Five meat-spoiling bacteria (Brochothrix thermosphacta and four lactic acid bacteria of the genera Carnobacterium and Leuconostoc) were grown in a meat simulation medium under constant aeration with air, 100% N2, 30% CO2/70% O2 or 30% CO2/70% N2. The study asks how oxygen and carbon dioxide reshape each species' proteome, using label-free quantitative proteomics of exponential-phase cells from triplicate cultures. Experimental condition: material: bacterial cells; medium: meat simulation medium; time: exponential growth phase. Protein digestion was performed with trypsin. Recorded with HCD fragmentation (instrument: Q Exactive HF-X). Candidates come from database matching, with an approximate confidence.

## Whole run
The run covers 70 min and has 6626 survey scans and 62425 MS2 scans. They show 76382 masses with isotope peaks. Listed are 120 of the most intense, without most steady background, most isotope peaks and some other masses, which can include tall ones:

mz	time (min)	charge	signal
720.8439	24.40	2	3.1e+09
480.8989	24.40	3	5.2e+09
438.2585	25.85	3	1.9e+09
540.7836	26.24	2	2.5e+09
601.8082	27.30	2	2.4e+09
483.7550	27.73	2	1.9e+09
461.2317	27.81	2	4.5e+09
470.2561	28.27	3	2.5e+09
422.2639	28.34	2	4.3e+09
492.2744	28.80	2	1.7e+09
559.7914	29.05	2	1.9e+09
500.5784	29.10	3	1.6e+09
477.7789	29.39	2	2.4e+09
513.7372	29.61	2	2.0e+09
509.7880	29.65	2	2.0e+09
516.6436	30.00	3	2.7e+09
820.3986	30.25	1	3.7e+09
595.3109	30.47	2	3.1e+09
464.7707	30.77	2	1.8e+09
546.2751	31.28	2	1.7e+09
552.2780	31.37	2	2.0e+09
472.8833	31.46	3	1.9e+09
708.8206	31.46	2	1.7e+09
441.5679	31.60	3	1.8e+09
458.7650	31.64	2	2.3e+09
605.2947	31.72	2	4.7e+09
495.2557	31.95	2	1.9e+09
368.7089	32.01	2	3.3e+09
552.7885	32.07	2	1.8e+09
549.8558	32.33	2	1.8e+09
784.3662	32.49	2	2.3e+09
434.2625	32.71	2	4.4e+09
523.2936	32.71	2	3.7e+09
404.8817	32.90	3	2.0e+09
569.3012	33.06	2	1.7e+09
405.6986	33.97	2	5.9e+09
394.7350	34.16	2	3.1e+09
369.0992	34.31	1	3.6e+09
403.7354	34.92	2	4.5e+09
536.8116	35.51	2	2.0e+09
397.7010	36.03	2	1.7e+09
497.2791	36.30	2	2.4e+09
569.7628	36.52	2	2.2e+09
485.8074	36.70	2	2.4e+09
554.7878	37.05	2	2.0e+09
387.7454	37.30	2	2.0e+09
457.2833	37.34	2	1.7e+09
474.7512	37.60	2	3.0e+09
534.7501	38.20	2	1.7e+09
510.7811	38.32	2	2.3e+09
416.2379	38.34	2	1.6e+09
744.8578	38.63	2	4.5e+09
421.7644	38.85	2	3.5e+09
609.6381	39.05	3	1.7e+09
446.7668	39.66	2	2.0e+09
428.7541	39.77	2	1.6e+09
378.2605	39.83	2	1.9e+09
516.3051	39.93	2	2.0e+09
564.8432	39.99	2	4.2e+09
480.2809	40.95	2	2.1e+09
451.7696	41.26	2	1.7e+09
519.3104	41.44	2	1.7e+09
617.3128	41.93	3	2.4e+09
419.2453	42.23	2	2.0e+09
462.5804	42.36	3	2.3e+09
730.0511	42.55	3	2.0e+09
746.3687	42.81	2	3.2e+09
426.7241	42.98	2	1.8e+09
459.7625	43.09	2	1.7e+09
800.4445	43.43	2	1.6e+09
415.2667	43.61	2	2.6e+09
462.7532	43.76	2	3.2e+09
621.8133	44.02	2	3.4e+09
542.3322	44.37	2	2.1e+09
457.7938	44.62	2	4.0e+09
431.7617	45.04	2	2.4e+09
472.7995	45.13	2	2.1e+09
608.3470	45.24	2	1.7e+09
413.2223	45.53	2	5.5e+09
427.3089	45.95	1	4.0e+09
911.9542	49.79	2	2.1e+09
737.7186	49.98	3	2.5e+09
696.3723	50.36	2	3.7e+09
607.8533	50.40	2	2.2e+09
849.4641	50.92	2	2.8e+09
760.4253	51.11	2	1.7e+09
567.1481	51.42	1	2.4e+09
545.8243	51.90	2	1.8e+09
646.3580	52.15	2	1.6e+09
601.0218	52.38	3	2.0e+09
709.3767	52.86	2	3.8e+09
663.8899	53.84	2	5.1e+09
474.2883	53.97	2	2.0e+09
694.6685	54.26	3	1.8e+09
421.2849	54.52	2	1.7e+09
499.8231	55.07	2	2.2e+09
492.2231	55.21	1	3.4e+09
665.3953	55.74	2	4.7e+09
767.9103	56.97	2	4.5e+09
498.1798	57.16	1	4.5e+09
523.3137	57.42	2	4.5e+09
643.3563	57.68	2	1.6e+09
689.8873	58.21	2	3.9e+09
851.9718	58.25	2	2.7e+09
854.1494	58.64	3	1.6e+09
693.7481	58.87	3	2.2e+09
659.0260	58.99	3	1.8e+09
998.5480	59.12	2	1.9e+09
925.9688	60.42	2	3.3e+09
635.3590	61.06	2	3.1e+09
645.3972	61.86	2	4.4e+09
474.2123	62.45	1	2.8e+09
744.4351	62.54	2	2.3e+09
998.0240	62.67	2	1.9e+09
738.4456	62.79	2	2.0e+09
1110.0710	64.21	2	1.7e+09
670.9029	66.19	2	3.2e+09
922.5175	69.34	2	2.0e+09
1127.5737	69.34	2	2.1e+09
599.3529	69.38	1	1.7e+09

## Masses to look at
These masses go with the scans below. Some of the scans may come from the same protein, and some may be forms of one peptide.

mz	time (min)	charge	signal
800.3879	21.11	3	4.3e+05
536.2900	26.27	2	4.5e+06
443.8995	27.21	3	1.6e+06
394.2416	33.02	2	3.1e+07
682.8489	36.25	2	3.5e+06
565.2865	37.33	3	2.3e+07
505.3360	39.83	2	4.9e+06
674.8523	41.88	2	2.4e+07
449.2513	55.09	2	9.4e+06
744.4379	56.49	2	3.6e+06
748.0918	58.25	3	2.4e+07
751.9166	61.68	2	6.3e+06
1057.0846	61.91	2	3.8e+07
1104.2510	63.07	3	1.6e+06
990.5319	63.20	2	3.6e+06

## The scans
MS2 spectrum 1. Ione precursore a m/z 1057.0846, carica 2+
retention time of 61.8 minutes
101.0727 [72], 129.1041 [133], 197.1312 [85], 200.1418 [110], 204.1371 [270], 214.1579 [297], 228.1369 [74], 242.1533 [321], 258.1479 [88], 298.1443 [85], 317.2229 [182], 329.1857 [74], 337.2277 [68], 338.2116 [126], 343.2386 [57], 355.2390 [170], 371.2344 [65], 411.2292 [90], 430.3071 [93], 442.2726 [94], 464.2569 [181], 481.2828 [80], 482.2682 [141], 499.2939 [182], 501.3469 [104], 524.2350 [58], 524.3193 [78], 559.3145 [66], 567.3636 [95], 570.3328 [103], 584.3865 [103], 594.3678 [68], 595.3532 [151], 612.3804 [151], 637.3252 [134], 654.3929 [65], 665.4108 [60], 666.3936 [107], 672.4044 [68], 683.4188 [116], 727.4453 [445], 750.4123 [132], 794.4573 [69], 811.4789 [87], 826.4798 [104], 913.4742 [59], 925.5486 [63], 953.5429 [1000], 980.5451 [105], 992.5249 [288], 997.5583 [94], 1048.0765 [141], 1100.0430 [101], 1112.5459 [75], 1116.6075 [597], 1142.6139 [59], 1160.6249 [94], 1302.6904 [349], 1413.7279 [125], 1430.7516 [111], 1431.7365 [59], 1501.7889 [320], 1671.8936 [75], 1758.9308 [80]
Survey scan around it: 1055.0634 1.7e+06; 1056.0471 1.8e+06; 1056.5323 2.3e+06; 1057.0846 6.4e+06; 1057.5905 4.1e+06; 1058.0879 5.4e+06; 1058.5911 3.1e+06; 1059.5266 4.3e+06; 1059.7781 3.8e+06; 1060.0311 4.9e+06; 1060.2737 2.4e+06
Fragment ions: y(2) +GK at 204.14, y(3) +I at 317.22, y(4) +L at 430.31, y(5) +A at 501.35, y(7) +PE at 727.45, y(9) +PE at 953.54, y(10) +Y at 1116.61, y(11) +W at 1302.69, y(12) +Q at 1430.75, y(13) +A at 1501.79, y(15) +GI at 1671.89, y(16) +S at 1758.93, b(2) +QI at 242.15, b(3) +L at 355.24, b(4) +S at 442.27, b(5) +G at 499.29, b(6) +I at 612.38, b(7) +A at 683.42, b(8) +Q at 811.48, b(9) +W at 997.56, b(10) +Y at 1160.62, y(1)-H2O at 129.10, y(12)-NH3 at 1413.73, b(3)-H2O at 337.23, b(3)-NH3 at 338.21, b(5)-H2O at 481.28, b(5)-NH3 at 482.27, b(6)-H2O at 594.37, b(6)-NH3 at 595.35, b(7)-H2O at 665.41, b(7)-NH3 at 666.39, b(8)-NH3 at 794.46, b(10)-H2O at 1142.61, a(1) at 101.07, a(2) at 214.16, a(6) at 584.39, p-H2O++ at 1048.08, internal LSG at 258.15, internal PEA at 298.14, internal SGIA at 329.19, internal ILSG at 371.23, internal PEAL at 411.23, internal PEALI at 524.32, internal PEPEAL at 637.33
Possible identities:
#1 QILSGIAQWYPEPEALIGK | 0.99
Protein: Methionine--tRNA ligase (metG, A0AAW9JS14)

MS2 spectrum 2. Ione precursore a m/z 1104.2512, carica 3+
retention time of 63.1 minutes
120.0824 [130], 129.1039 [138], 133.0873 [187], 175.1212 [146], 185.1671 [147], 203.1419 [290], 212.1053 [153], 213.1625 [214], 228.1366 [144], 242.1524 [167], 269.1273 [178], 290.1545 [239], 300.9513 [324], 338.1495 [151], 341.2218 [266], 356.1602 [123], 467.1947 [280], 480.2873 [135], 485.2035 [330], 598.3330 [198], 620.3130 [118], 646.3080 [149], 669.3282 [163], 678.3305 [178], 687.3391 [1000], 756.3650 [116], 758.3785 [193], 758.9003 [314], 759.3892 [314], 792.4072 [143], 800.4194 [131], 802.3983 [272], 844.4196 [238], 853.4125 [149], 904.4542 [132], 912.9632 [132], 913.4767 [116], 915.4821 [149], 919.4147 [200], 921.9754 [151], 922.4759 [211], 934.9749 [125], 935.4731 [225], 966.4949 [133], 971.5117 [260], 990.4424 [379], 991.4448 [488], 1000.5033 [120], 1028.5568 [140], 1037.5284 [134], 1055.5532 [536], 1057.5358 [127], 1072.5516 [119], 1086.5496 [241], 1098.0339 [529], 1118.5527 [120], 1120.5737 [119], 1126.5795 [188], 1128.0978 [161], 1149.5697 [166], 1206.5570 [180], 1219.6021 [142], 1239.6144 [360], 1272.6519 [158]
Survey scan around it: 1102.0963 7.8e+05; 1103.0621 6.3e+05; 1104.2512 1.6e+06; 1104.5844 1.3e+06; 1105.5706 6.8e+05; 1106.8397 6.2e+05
Fragment ions: y(2) +IA at 203.14, y(7) at 687.34, y(8) +A at 758.38, y(11) +PIS at 1055.55, y(12) +A at 1126.58, b(18)++ at 921.98, b(19)++ +V at 971.51, b(22)++ +IEA at 1128.10, y(7)-H2O at 669.33, y(11)-H2O at 1037.53, b(16)-H2O++ at 792.41, b(18)-H2O++ at 912.96, internal PNG at 269.13, internal VLQ at 341.22, internal PNGS at 356.16, internal PNGSE at 485.20, b(18)++ M+1 at 922.48
Possible identities:
#1 GEVSQGMILSAEKDGVLQVIEAPISAPNGSEIA at M+1 | 0.60
#2 none of these | 0.40
Protein: Methionine--tRNA ligase (metG, A0AAW9JS14), if the peptide is right

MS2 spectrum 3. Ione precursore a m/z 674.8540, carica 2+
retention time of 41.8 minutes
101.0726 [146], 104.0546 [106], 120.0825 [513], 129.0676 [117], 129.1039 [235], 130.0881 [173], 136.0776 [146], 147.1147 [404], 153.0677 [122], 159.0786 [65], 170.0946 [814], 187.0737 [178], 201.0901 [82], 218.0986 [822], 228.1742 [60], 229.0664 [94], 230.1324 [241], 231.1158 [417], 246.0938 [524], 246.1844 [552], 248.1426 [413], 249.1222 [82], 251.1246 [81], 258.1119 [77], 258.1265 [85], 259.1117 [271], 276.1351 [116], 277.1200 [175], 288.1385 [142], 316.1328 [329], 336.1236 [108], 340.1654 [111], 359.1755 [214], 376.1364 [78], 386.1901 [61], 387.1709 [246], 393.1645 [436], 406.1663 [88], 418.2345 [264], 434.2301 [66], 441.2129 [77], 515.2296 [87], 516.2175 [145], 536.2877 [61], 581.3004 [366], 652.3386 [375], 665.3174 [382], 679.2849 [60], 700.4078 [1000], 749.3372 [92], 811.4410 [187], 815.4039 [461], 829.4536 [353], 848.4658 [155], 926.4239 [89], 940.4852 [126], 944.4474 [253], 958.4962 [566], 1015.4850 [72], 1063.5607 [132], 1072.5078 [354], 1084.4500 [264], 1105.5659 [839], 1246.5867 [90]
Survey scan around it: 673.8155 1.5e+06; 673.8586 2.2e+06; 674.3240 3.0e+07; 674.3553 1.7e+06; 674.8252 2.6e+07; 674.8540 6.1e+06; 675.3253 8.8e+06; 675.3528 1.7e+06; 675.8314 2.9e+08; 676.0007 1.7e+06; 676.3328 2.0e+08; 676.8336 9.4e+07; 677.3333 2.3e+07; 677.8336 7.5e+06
Fragment ions: y(1) +K at 147.11, y(4) +SAE at 434.23, y(8) at 848.47, y(10) +SQ at 1063.56, b(2) +GE at 187.07, y(1)-H2O at 129.10, y(1)-NH3 at 130.09, a(2) at 159.08, imm Q at 101.07, imm M at 104.05
Possible identities:
#1 GEVSQGMILSAEK | 0.90
Protein: Methionine--tRNA ligase (metG, A0AAW9JS14)
Further peaks fit a co-eluting peptide: QFGAEYAYGDVK, 2+, precursor 674.32. Ions: y(2) at 246.18, y(4) at 418.23, y(5) at 581.30, y(6) at 652.34, y(7) at 815.40, y(8) at 944.45, y(9) at 1015.49, y(10) at 1072.51

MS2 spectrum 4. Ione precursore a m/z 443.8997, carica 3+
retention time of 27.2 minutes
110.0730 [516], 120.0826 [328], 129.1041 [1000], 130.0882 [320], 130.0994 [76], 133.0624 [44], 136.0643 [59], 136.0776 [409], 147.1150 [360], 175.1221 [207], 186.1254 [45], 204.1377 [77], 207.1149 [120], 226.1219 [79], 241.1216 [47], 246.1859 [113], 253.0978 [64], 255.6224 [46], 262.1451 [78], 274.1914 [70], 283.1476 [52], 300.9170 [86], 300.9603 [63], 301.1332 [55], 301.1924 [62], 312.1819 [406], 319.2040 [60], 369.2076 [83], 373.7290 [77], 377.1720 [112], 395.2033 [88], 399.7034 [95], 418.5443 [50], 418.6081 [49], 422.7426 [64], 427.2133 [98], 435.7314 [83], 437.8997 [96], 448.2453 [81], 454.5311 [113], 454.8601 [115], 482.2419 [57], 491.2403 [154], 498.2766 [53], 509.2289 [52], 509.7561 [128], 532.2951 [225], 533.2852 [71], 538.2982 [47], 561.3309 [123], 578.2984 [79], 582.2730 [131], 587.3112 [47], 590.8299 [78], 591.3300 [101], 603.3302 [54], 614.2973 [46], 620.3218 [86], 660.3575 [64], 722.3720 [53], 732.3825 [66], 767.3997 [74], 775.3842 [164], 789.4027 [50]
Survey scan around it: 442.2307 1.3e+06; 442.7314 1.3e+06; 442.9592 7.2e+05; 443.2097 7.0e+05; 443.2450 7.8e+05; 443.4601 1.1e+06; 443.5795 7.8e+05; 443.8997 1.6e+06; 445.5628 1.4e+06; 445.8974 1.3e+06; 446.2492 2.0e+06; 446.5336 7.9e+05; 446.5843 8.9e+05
Fragment ions: y(1) +R at 175.12, y(2) +H at 312.18, y(3) +D at 427.21, y(7)++ at 399.70, b(4) at 532.30, b(5) +A at 603.33, b(6) +G at 660.36, b(7) +D at 775.38, b(9)++ +KD at 509.76, b(10)++ +H at 578.30, p-H2O+++ at 437.90, imm H at 110.07, imm F at 120.08
Possible identities:
#1 FRLDAGDKDHR | 0.99
Protein: Methionine--tRNA ligase (metG, A0AAW9JS14)
Further peaks fit a co-eluting peptide: FYRDGKLETAK, 3+, precursor 443.24. Ions: y(1) at 147.12, y(3) at 319.20, y(4) at 448.25, y(5) at 561.33, b(4) at 582.27, b(6) at 767.40

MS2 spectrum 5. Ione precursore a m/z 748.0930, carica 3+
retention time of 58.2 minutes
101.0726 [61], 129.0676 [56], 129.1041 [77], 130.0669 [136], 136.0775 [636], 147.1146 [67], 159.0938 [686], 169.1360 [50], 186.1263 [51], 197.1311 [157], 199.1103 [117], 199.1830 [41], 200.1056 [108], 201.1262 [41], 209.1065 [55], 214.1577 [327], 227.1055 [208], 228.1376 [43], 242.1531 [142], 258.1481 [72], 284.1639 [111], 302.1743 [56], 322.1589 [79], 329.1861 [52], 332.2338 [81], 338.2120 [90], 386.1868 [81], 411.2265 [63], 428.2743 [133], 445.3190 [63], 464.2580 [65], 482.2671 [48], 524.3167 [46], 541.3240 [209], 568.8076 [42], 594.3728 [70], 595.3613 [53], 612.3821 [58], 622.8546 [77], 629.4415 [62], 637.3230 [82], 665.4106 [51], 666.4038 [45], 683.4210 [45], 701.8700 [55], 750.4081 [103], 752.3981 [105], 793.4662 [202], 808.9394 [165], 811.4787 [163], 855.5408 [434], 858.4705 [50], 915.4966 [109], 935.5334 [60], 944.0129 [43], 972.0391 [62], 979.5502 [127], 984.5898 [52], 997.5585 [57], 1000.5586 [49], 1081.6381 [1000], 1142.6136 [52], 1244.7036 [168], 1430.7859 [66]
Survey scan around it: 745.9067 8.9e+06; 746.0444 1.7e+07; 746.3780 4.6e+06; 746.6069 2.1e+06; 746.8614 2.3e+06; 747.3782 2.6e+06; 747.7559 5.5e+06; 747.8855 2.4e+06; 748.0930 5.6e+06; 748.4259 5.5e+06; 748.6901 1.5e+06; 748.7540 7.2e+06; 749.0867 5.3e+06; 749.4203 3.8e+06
Fragment ions: y(1) +K at 147.11, y(3) +GK at 332.23, y(4) +I at 445.32, y(6) +AL at 629.44, y(8) +PE at 855.54, y(8)++ at 428.27, y(9) +E at 984.59, y(10) +P at 1081.64, y(10)++ at 541.32, y(11) +Y at 1244.70, y(11)++ at 622.85, y(12) +W at 1430.79, y(17)++ at 944.01, y(18)++ +L at 1000.56, b(2) +QI at 242.15, b(6) at 612.38, b(7) +A at 683.42, b(8) +Q at 811.48, b(9) +W at 997.56, y(1)-H2O at 129.10, b(3)-NH3 at 338.21, b(5)-NH3 at 482.27, b(6)-H2O at 594.37, b(7)-H2O at 665.41, b(8)-H2O at 793.47, b(9)-H2O at 979.55, b(10)-H2O at 1142.61, a(1) at 101.07, a(2) at 214.16, internal GK at 186.13, internal PE-CO at 199.11, internal AQ at 200.11, internal LS at 201.13, internal PE at 227.11, internal LSG at 258.15, internal SGIA at 329.19, internal AQW at 386.19, internal PEAL at 411.23, internal PEALI at 524.32, internal PEPEAL at 637.32, imm Y at 136.08, imm W at 159.09
Possible identities:
#1 QILSGIAQWYPEPEALIGKK at M+1 | 0.99
Protein: Methionine--tRNA ligase (metG, A0AAW9JS14)

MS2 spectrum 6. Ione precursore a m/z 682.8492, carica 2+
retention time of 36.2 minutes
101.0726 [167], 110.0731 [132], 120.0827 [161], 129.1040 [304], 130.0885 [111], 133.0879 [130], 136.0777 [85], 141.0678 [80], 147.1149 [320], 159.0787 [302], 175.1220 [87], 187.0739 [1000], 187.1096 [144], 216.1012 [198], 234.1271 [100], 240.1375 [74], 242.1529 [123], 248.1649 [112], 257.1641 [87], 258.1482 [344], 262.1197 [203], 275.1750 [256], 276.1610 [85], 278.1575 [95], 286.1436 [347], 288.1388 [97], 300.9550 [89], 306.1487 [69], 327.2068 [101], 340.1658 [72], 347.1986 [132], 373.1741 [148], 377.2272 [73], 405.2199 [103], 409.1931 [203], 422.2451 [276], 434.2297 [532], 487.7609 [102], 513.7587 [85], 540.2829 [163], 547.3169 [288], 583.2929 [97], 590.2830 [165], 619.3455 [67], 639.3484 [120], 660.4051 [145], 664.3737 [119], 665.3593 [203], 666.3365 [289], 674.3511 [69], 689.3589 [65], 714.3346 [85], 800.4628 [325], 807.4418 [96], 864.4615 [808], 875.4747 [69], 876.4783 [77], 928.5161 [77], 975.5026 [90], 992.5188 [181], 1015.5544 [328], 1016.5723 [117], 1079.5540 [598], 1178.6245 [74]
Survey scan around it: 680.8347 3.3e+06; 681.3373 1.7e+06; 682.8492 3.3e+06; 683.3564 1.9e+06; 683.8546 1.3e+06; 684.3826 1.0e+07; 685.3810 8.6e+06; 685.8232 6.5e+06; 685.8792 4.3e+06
Relative to scan 3, the neutral mass is about 15.99 Da heavier. Shared peaks include that scan's b(2), y(1) and y(4). Moved by the same mass: that scan's y(8) to 864.46, y(10) to 1079.55.
Fragment ions: y(1) +K at 147.11, y(2) +E at 276.16, y(3) +A at 347.20, y(4) +S at 434.23, y(5) +L at 547.32, y(6) +I at 660.41, y(7) +M(+15.99) at 807.44, y(8) +G at 864.46, y(9) +Q at 992.52, y(10) +S at 1079.55, y(10)++ at 540.28, y(11) +V at 1178.62, b(2) +GE at 187.07, b(3) +V at 286.14, b(4) +S at 373.17, y(1)-H2O at 129.10, y(1)-NH3 at 130.09, y(8)-CH4SO at 800.46, y(9)-CH4SO at 928.52, y(9)-NH3 at 975.50, y(9)-H2O++ at 487.76, y(10)-CH4SO at 1015.55, a(2) at 159.08, a(3) at 258.15, internal VS at 187.11, internal SQ at 216.10, imm Q at 101.07
Possible identities:
#1 GEVSQGM(+15.99)ILSAEK | 0.99
Protein: Methionine--tRNA ligase (metG, A0AAW9JS14)

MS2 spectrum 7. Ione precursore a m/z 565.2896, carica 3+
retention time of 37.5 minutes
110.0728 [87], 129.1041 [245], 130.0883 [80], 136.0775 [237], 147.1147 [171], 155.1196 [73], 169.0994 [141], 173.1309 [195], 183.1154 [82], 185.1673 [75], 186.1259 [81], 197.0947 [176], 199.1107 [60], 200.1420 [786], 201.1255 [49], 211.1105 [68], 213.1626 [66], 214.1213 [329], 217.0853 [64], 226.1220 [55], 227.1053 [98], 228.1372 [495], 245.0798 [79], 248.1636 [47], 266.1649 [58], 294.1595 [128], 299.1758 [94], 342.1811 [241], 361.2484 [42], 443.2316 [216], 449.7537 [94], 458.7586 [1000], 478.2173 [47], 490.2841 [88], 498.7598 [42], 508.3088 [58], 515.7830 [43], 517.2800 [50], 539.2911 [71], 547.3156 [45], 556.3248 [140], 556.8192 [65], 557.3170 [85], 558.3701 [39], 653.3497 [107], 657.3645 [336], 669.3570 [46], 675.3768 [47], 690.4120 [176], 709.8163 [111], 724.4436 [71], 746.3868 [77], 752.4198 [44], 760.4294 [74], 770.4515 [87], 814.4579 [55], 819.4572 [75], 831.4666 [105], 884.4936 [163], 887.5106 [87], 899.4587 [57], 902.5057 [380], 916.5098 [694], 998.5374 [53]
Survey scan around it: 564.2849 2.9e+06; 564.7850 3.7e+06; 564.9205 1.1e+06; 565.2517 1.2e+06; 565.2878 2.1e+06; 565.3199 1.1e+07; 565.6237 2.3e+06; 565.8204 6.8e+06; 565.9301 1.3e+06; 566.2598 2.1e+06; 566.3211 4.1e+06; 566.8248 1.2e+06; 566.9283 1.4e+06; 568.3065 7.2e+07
Fragment ions: nothing assigned
Possible identities: unassigned

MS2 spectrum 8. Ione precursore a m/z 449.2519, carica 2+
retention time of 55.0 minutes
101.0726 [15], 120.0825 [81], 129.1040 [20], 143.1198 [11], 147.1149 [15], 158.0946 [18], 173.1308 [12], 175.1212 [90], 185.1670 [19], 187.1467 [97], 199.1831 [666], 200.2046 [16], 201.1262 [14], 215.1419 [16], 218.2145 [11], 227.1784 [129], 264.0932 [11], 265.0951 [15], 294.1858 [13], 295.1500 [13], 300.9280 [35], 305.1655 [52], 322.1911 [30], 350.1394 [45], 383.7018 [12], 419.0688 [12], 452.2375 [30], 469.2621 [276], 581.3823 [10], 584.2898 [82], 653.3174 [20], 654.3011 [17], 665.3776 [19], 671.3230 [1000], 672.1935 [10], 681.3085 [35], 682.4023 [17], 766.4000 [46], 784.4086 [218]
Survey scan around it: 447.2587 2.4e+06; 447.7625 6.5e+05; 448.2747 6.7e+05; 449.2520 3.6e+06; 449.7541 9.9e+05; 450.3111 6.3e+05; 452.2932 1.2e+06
Fragment ions: y(1) +R at 175.12, y(2) +F at 322.19, y(3) +F at 469.26, y(4) +D at 584.29, y(5) +S at 671.32, y(6) +L at 784.41, b(2) +LL at 227.18, y(1)-NH3 at 158.09, y(2)-NH3 at 305.17, y(3)-NH3 at 452.24, y(5)-H2O at 653.32, y(5)-NH3 at 654.30, y(6)-H2O at 766.40, y(6)-H2O++ at 383.70, a(2) at 199.18, internal LS-CO at 173.13, internal LS at 201.13, internal FF at 295.15, internal SDF at 350.14, imm F at 120.08
Possible identities:
#1 LLSDFFR | 0.99
Protein: tRNA-specific adenosine deaminase (tadA, A0AAW9K3T5)

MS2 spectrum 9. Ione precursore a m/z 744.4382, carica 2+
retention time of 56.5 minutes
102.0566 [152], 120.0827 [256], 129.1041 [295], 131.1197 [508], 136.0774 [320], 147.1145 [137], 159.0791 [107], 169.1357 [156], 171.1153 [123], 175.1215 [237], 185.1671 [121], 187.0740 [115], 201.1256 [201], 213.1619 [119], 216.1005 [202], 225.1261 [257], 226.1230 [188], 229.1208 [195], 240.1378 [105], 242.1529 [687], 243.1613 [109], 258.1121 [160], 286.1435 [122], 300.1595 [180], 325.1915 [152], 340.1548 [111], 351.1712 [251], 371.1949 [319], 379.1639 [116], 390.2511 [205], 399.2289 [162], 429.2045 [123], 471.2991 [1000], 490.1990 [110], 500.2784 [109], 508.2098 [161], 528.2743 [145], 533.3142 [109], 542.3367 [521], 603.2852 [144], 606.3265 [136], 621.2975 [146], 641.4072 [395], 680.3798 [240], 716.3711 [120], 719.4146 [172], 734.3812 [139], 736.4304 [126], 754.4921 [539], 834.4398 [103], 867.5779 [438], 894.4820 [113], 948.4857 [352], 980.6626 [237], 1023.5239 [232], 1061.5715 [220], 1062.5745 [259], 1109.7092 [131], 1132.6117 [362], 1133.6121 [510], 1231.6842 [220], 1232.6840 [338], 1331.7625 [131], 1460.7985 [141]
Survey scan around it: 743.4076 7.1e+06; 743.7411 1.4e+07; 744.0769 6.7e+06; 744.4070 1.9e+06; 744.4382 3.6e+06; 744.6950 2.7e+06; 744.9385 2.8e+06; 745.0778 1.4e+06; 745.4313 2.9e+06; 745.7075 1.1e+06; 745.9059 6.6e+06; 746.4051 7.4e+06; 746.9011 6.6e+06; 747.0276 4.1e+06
Fragment ions: y(1) +K at 147.11, y(4) +PQV at 471.30, y(5) +A at 542.34, y(6) +V at 641.41, y(7) +L at 754.49, y(8) +L at 867.58, y(9) +L at 980.66, y(10) +E at 1109.71, b(2) +TG at 159.08, b(3) +G at 216.10, b(4) +Y at 379.16, b(5) +E at 508.21, b(6) +L at 621.30, b(7) +L at 734.38, y(1)-H2O at 129.10, b(5)-H2O at 490.20, b(6)-H2O at 603.29, b(7)-H2O at 716.37, a(4) at 351.17, internal PQV at 325.19, imm E at 102.06, imm Y at 136.08
Possible identities:
#1 TGGYELLLVAPQVK | 0.99
Protein: PTS sugar transporter subunit IIB (RAK27_02195, A0AAW9K577)

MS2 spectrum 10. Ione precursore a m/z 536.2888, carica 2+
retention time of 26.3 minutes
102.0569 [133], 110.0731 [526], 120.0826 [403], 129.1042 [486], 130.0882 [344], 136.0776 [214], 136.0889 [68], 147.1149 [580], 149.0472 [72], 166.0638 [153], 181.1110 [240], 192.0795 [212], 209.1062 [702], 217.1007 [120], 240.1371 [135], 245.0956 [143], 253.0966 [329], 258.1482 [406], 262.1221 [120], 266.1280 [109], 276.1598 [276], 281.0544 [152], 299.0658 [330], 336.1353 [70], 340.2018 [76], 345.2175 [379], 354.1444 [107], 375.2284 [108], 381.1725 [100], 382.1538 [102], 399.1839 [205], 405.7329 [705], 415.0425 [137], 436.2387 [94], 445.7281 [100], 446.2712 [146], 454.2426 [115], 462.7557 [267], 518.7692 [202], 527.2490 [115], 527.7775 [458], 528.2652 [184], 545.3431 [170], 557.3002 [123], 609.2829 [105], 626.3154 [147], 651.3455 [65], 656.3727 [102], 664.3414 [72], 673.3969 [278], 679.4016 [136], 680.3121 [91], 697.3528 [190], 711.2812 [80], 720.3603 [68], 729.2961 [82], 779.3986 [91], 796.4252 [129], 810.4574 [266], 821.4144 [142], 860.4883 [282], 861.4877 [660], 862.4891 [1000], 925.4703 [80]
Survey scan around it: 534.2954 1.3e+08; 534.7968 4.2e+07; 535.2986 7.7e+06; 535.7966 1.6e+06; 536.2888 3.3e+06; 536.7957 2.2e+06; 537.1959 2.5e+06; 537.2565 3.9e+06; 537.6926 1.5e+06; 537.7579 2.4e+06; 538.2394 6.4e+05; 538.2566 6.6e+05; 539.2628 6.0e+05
Fragment ions: y(1) +K at 147.11, y(2) +E at 276.16, y(3) +V at 375.23, y(4) +A at 446.27, y(5) +V at 545.34, y(6) +Q at 673.40, y(7) +H at 810.46, y(7)++ at 405.73, y(8)++ +N at 462.76, b(2) +FN at 262.12, b(3) +H at 399.18, b(4) +Q at 527.25, b(5) +V at 626.32, b(6) +A at 697.35, b(7) +V at 796.43, b(8) +E at 925.47, y(1)-H2O at 129.10, y(1)-NH3 at 130.09, y(2)-H2O at 258.15, y(6)-NH3 at 656.37, y(8)-NH3++ at 454.24, b(2)-NH3 at 245.10, b(3)-H2O at 381.17, b(3)-NH3 at 382.15, b(5)-NH3 at 609.28, b(7)-NH3 at 779.40, p-NH3++ at 527.78, internal HQ at 266.13, internal HQVA at 436.24, imm E at 102.06, imm H at 110.07, imm F at 120.08
Possible identities:
#1 FNHQVAVEK | 0.99
Protein: tRNA-specific adenosine deaminase (tadA, A0AAW9K3T5)
Further peaks fit a co-eluting peptide: DHTYPDPTK, 2+, precursor 537.26. Ions: b(2) at 253.10, y(3) at 345.22, b(3) at 354.14, y(5) at 557.30, b(6) at 729.30, y(7) at 821.41

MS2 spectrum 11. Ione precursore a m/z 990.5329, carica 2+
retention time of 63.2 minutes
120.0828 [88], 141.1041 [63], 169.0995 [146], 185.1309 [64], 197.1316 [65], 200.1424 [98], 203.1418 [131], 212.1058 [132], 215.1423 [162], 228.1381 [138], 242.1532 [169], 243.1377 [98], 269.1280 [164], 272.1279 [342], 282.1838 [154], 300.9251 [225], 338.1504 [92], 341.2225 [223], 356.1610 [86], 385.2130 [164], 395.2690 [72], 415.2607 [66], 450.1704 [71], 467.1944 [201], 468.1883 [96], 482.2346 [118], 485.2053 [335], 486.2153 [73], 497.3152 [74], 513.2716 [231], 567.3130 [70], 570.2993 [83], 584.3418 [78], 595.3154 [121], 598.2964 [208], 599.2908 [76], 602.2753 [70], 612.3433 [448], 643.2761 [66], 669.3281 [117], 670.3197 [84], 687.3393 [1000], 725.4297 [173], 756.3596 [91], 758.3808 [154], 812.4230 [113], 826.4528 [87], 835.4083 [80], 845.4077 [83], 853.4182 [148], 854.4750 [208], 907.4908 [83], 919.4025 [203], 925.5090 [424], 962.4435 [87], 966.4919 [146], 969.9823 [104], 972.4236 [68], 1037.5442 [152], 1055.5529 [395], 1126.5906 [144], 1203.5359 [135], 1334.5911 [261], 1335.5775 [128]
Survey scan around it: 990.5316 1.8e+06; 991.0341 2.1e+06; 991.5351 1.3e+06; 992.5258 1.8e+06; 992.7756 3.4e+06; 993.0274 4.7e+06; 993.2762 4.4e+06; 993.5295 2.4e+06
Fragment ions: y(2) +IA at 203.14, y(7) at 687.34, y(8) +A at 758.38, y(9) +S at 845.41, y(11) +PI at 1055.55, y(12) +A at 1126.59, b(3) +DGV at 272.13, b(4) +L at 385.21, b(5) +Q at 513.27, b(6) +V at 612.34, b(7) +I at 725.43, b(8) +E at 854.48, b(9) +A at 925.51, y(2)-H2O at 185.13, y(7)-H2O at 669.33, y(7)-NH3 at 670.32, y(11)-H2O at 1037.54, b(6)-NH3 at 595.32, internal AP-CO at 141.10, internal AP at 169.10, internal QV-CO at 200.14, internal PN at 212.11, internal IE-CO at 215.14, internal QV at 228.14, internal LQ at 242.15, internal IE at 243.14, internal PNG at 269.13, internal API at 282.18, internal VLQ at 341.22, internal PNGS at 356.16, internal PNGSE at 485.21
Possible identities:
#1 DGVLQVIEAPISAPNGSEIA | 0.99
Protein: Methionine--tRNA ligase (metG, A0AAW9JS14)

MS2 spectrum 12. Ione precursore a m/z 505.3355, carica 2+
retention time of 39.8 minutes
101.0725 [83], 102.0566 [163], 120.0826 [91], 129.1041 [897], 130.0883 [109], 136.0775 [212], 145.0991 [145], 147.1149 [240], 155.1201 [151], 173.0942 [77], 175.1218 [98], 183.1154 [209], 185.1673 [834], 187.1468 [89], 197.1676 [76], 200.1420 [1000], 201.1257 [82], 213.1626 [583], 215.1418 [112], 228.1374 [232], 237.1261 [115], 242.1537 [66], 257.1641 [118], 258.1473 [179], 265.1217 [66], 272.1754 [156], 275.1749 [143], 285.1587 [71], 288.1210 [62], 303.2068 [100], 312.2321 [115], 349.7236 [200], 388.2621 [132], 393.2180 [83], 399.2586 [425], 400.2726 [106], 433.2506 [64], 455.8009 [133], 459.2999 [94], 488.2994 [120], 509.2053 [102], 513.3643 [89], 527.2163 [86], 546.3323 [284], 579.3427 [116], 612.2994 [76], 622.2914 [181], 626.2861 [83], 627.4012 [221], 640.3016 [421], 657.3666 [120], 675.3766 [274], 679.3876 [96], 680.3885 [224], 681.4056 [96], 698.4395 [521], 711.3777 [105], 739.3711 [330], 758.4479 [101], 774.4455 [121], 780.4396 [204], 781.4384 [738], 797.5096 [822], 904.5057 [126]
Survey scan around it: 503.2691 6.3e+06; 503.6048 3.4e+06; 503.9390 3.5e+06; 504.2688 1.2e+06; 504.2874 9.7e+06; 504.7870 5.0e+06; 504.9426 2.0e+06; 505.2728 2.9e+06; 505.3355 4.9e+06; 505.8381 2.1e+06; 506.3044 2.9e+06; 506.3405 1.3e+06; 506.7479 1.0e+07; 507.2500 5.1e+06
Fragment ions: y(1) +R at 175.12, y(2) +P at 272.18, y(3) +K at 400.27, y(5) +NL at 627.40, y(6) +A at 698.44, y(6)++ at 349.72, y(7) +V at 797.51, y(7)++ at 399.26, y(8)++ +I at 455.80, b(2) +VI at 213.16, b(3) +V at 312.23, a(2) at 185.17, internal VAN at 285.16
Possible identities:
#1 VIVANLKPR | 0.99
Protein: Methionine--tRNA ligase (metG, A0AAW9JS14)

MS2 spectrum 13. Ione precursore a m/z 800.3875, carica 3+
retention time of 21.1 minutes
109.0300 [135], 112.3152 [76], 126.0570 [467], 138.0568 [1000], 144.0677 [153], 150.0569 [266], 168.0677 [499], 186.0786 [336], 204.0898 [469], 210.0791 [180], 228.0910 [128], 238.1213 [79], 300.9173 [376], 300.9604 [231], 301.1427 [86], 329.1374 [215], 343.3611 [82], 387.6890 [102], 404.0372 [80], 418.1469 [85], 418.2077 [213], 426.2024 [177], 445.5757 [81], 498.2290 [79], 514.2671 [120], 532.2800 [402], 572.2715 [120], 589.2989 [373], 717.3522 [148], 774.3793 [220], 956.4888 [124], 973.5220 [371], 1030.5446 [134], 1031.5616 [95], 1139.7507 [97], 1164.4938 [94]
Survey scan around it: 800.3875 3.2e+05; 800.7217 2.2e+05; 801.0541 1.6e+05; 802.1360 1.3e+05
Fragment ions: nothing assigned
Possible identities: not identified

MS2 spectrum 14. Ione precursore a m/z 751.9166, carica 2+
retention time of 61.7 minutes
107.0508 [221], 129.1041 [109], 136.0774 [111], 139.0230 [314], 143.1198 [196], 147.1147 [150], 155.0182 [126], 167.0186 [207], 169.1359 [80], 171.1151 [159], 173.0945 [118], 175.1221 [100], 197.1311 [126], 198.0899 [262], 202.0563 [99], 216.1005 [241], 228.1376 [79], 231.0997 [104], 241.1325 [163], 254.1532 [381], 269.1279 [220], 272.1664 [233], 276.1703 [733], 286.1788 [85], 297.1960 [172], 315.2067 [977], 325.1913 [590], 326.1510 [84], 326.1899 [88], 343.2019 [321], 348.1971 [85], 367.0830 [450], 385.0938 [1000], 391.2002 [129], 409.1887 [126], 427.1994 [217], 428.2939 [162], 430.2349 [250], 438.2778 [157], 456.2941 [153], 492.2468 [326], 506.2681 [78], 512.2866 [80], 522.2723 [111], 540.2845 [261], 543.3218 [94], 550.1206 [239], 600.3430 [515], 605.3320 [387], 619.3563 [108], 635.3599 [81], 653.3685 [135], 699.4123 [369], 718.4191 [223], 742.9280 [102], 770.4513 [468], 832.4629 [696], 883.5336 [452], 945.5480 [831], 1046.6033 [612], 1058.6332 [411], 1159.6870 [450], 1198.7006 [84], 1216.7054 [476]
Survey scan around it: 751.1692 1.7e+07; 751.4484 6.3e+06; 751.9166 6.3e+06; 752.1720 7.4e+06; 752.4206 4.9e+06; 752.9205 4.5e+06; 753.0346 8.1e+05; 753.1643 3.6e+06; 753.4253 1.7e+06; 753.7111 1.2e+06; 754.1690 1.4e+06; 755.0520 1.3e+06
Fragment ions: y(1) +R at 175.12, y(2) +T at 276.17, y(3) +D at 391.20, y(4) +T at 492.25, y(5) +L at 605.33, y(6) +L at 718.42, y(7) +N at 832.46, y(8) +L at 945.55, y(9) +L at 1058.63, y(10) +T at 1159.69, y(11) +G at 1216.71, b(3) +GGT at 216.10, y(11)-H2O at 1198.70, y(11)-NH3++ at 600.34, b(3)-H2O at 198.09, b(4)-H2O at 269.13, b(5)-H2O at 326.15, b(6)-H2O at 427.20, b(7)-H2O at 540.28, b(8)-H2O at 653.37
Possible identities:
#1 GGTAGTLLNLLTDTR | 0.90
Protein: tRNA-specific adenosine deaminase (tadA, A0AAW9K3T5)
Further peaks fit a co-eluting peptide: GLTALYLAVGLDPAK, 2+, precursor 751.45. Ions: y(1) at 147.11, b(2) at 171.12, b(3) at 272.17, y(3) at 315.21, b(4) at 343.20, y(4) at 430.23, y(5) at 543.32, b(6) at 619.36, y(7) at 699.41, y(8) at 770.45, y(9) at 883.53, y(10) at 1046.60

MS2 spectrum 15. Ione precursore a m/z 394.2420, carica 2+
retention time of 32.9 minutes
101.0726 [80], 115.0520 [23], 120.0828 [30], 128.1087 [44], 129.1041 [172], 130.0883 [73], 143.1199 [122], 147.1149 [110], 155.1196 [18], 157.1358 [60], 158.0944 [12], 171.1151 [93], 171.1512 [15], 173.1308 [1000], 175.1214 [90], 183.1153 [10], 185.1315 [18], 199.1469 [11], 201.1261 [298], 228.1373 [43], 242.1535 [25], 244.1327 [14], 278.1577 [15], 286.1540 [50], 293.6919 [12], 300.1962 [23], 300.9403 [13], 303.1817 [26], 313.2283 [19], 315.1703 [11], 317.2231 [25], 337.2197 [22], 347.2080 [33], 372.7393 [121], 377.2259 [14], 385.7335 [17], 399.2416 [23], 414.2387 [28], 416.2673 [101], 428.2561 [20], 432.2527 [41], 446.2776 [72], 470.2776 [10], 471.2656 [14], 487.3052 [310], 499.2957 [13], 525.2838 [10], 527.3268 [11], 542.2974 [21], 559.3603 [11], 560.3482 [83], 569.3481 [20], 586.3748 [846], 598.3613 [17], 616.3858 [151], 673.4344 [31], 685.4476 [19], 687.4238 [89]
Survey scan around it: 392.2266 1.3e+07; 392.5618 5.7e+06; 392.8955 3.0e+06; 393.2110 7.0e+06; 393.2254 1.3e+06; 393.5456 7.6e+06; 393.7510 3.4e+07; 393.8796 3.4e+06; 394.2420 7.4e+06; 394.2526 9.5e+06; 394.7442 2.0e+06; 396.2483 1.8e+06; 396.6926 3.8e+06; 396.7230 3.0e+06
Fragment ions: y(1) +K at 147.11, y(4) +GEV at 432.25, y(5) +K at 560.35, y(6) +L at 673.43, y(6)++ at 337.22, b(2) +NL at 228.14, b(5) +KGE at 542.30, y(1)-H2O at 129.10, y(1)-NH3 at 130.09, y(4)-H2O at 414.24, p-NH3++ at 385.73
Possible identities:
#1 NLKGEVK | 0.80
#2 NKIDLGK | 0.05
#3 none of these | 0.15
Different peptides fit this precursor.
Protein: XRE family transcriptional regulator (CKN69_13105, A0A5F0MT90), if the peptide is right
Further peaks fit a co-eluting peptide: TVVALQR, 2+, precursor 393.75. Ions: y(1) at 175.12, b(2) at 201.13, b(3) at 300.20, y(2) at 303.18, y(3) at 416.27, y(4) at 487.31, y(5) at 586.37, y(6) at 685.45

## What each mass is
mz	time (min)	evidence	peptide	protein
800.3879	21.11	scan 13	unassigned	-
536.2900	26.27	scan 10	FNHQVAVEK	tadA
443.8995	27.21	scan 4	FRLDAGDKDHR	metG
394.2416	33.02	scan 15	NLKGEVK (uncertain)	XRE family transcriptional regulator (A0A5F0MT90), if the peptide is right
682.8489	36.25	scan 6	GEVSQGM(+15.99)ILSAEK	metG
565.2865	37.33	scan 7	unassigned	-
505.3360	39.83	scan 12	VIVANLKPR	metG
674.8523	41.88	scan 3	GEVSQGMILSAEK	metG
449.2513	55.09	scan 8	LLSDFFR	tadA
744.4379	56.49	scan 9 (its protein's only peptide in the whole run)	TGGYELLLVAPQVK	PTS sugar transporter subunit IIB (A0AAW9K577) (rests on one peptide)
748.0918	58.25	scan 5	QILSGIAQWYPEPEALIGKK at M+1	metG
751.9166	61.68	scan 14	GGTAGTLLNLLTDTR	tadA
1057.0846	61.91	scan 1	QILSGIAQWYPEPEALIGK	metG
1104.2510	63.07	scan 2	GEVSQGMILSAEKDGVLQVIEAPISAPNGSEIA at M+1 (uncertain)	metG, if the peptide is right
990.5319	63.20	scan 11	DGVLQVIEAPISAPNGSEIA	metG

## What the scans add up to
- Scans 1, 3, 4, 5, 6, 11 and 12: 6 peptides of Methionine--tRNA ligase (metG, A0AAW9JS14). These scans cover residues 595-625, 627-635 and 639-671 of its 671 residues. Scan 2 may belong here too.
- Scans 8, 10 and 14: 3 peptides of tRNA-specific adenosine deaminase (tadA, A0AAW9K3T5). These scans cover residues 110-133 and 143-149 of its 173 residues.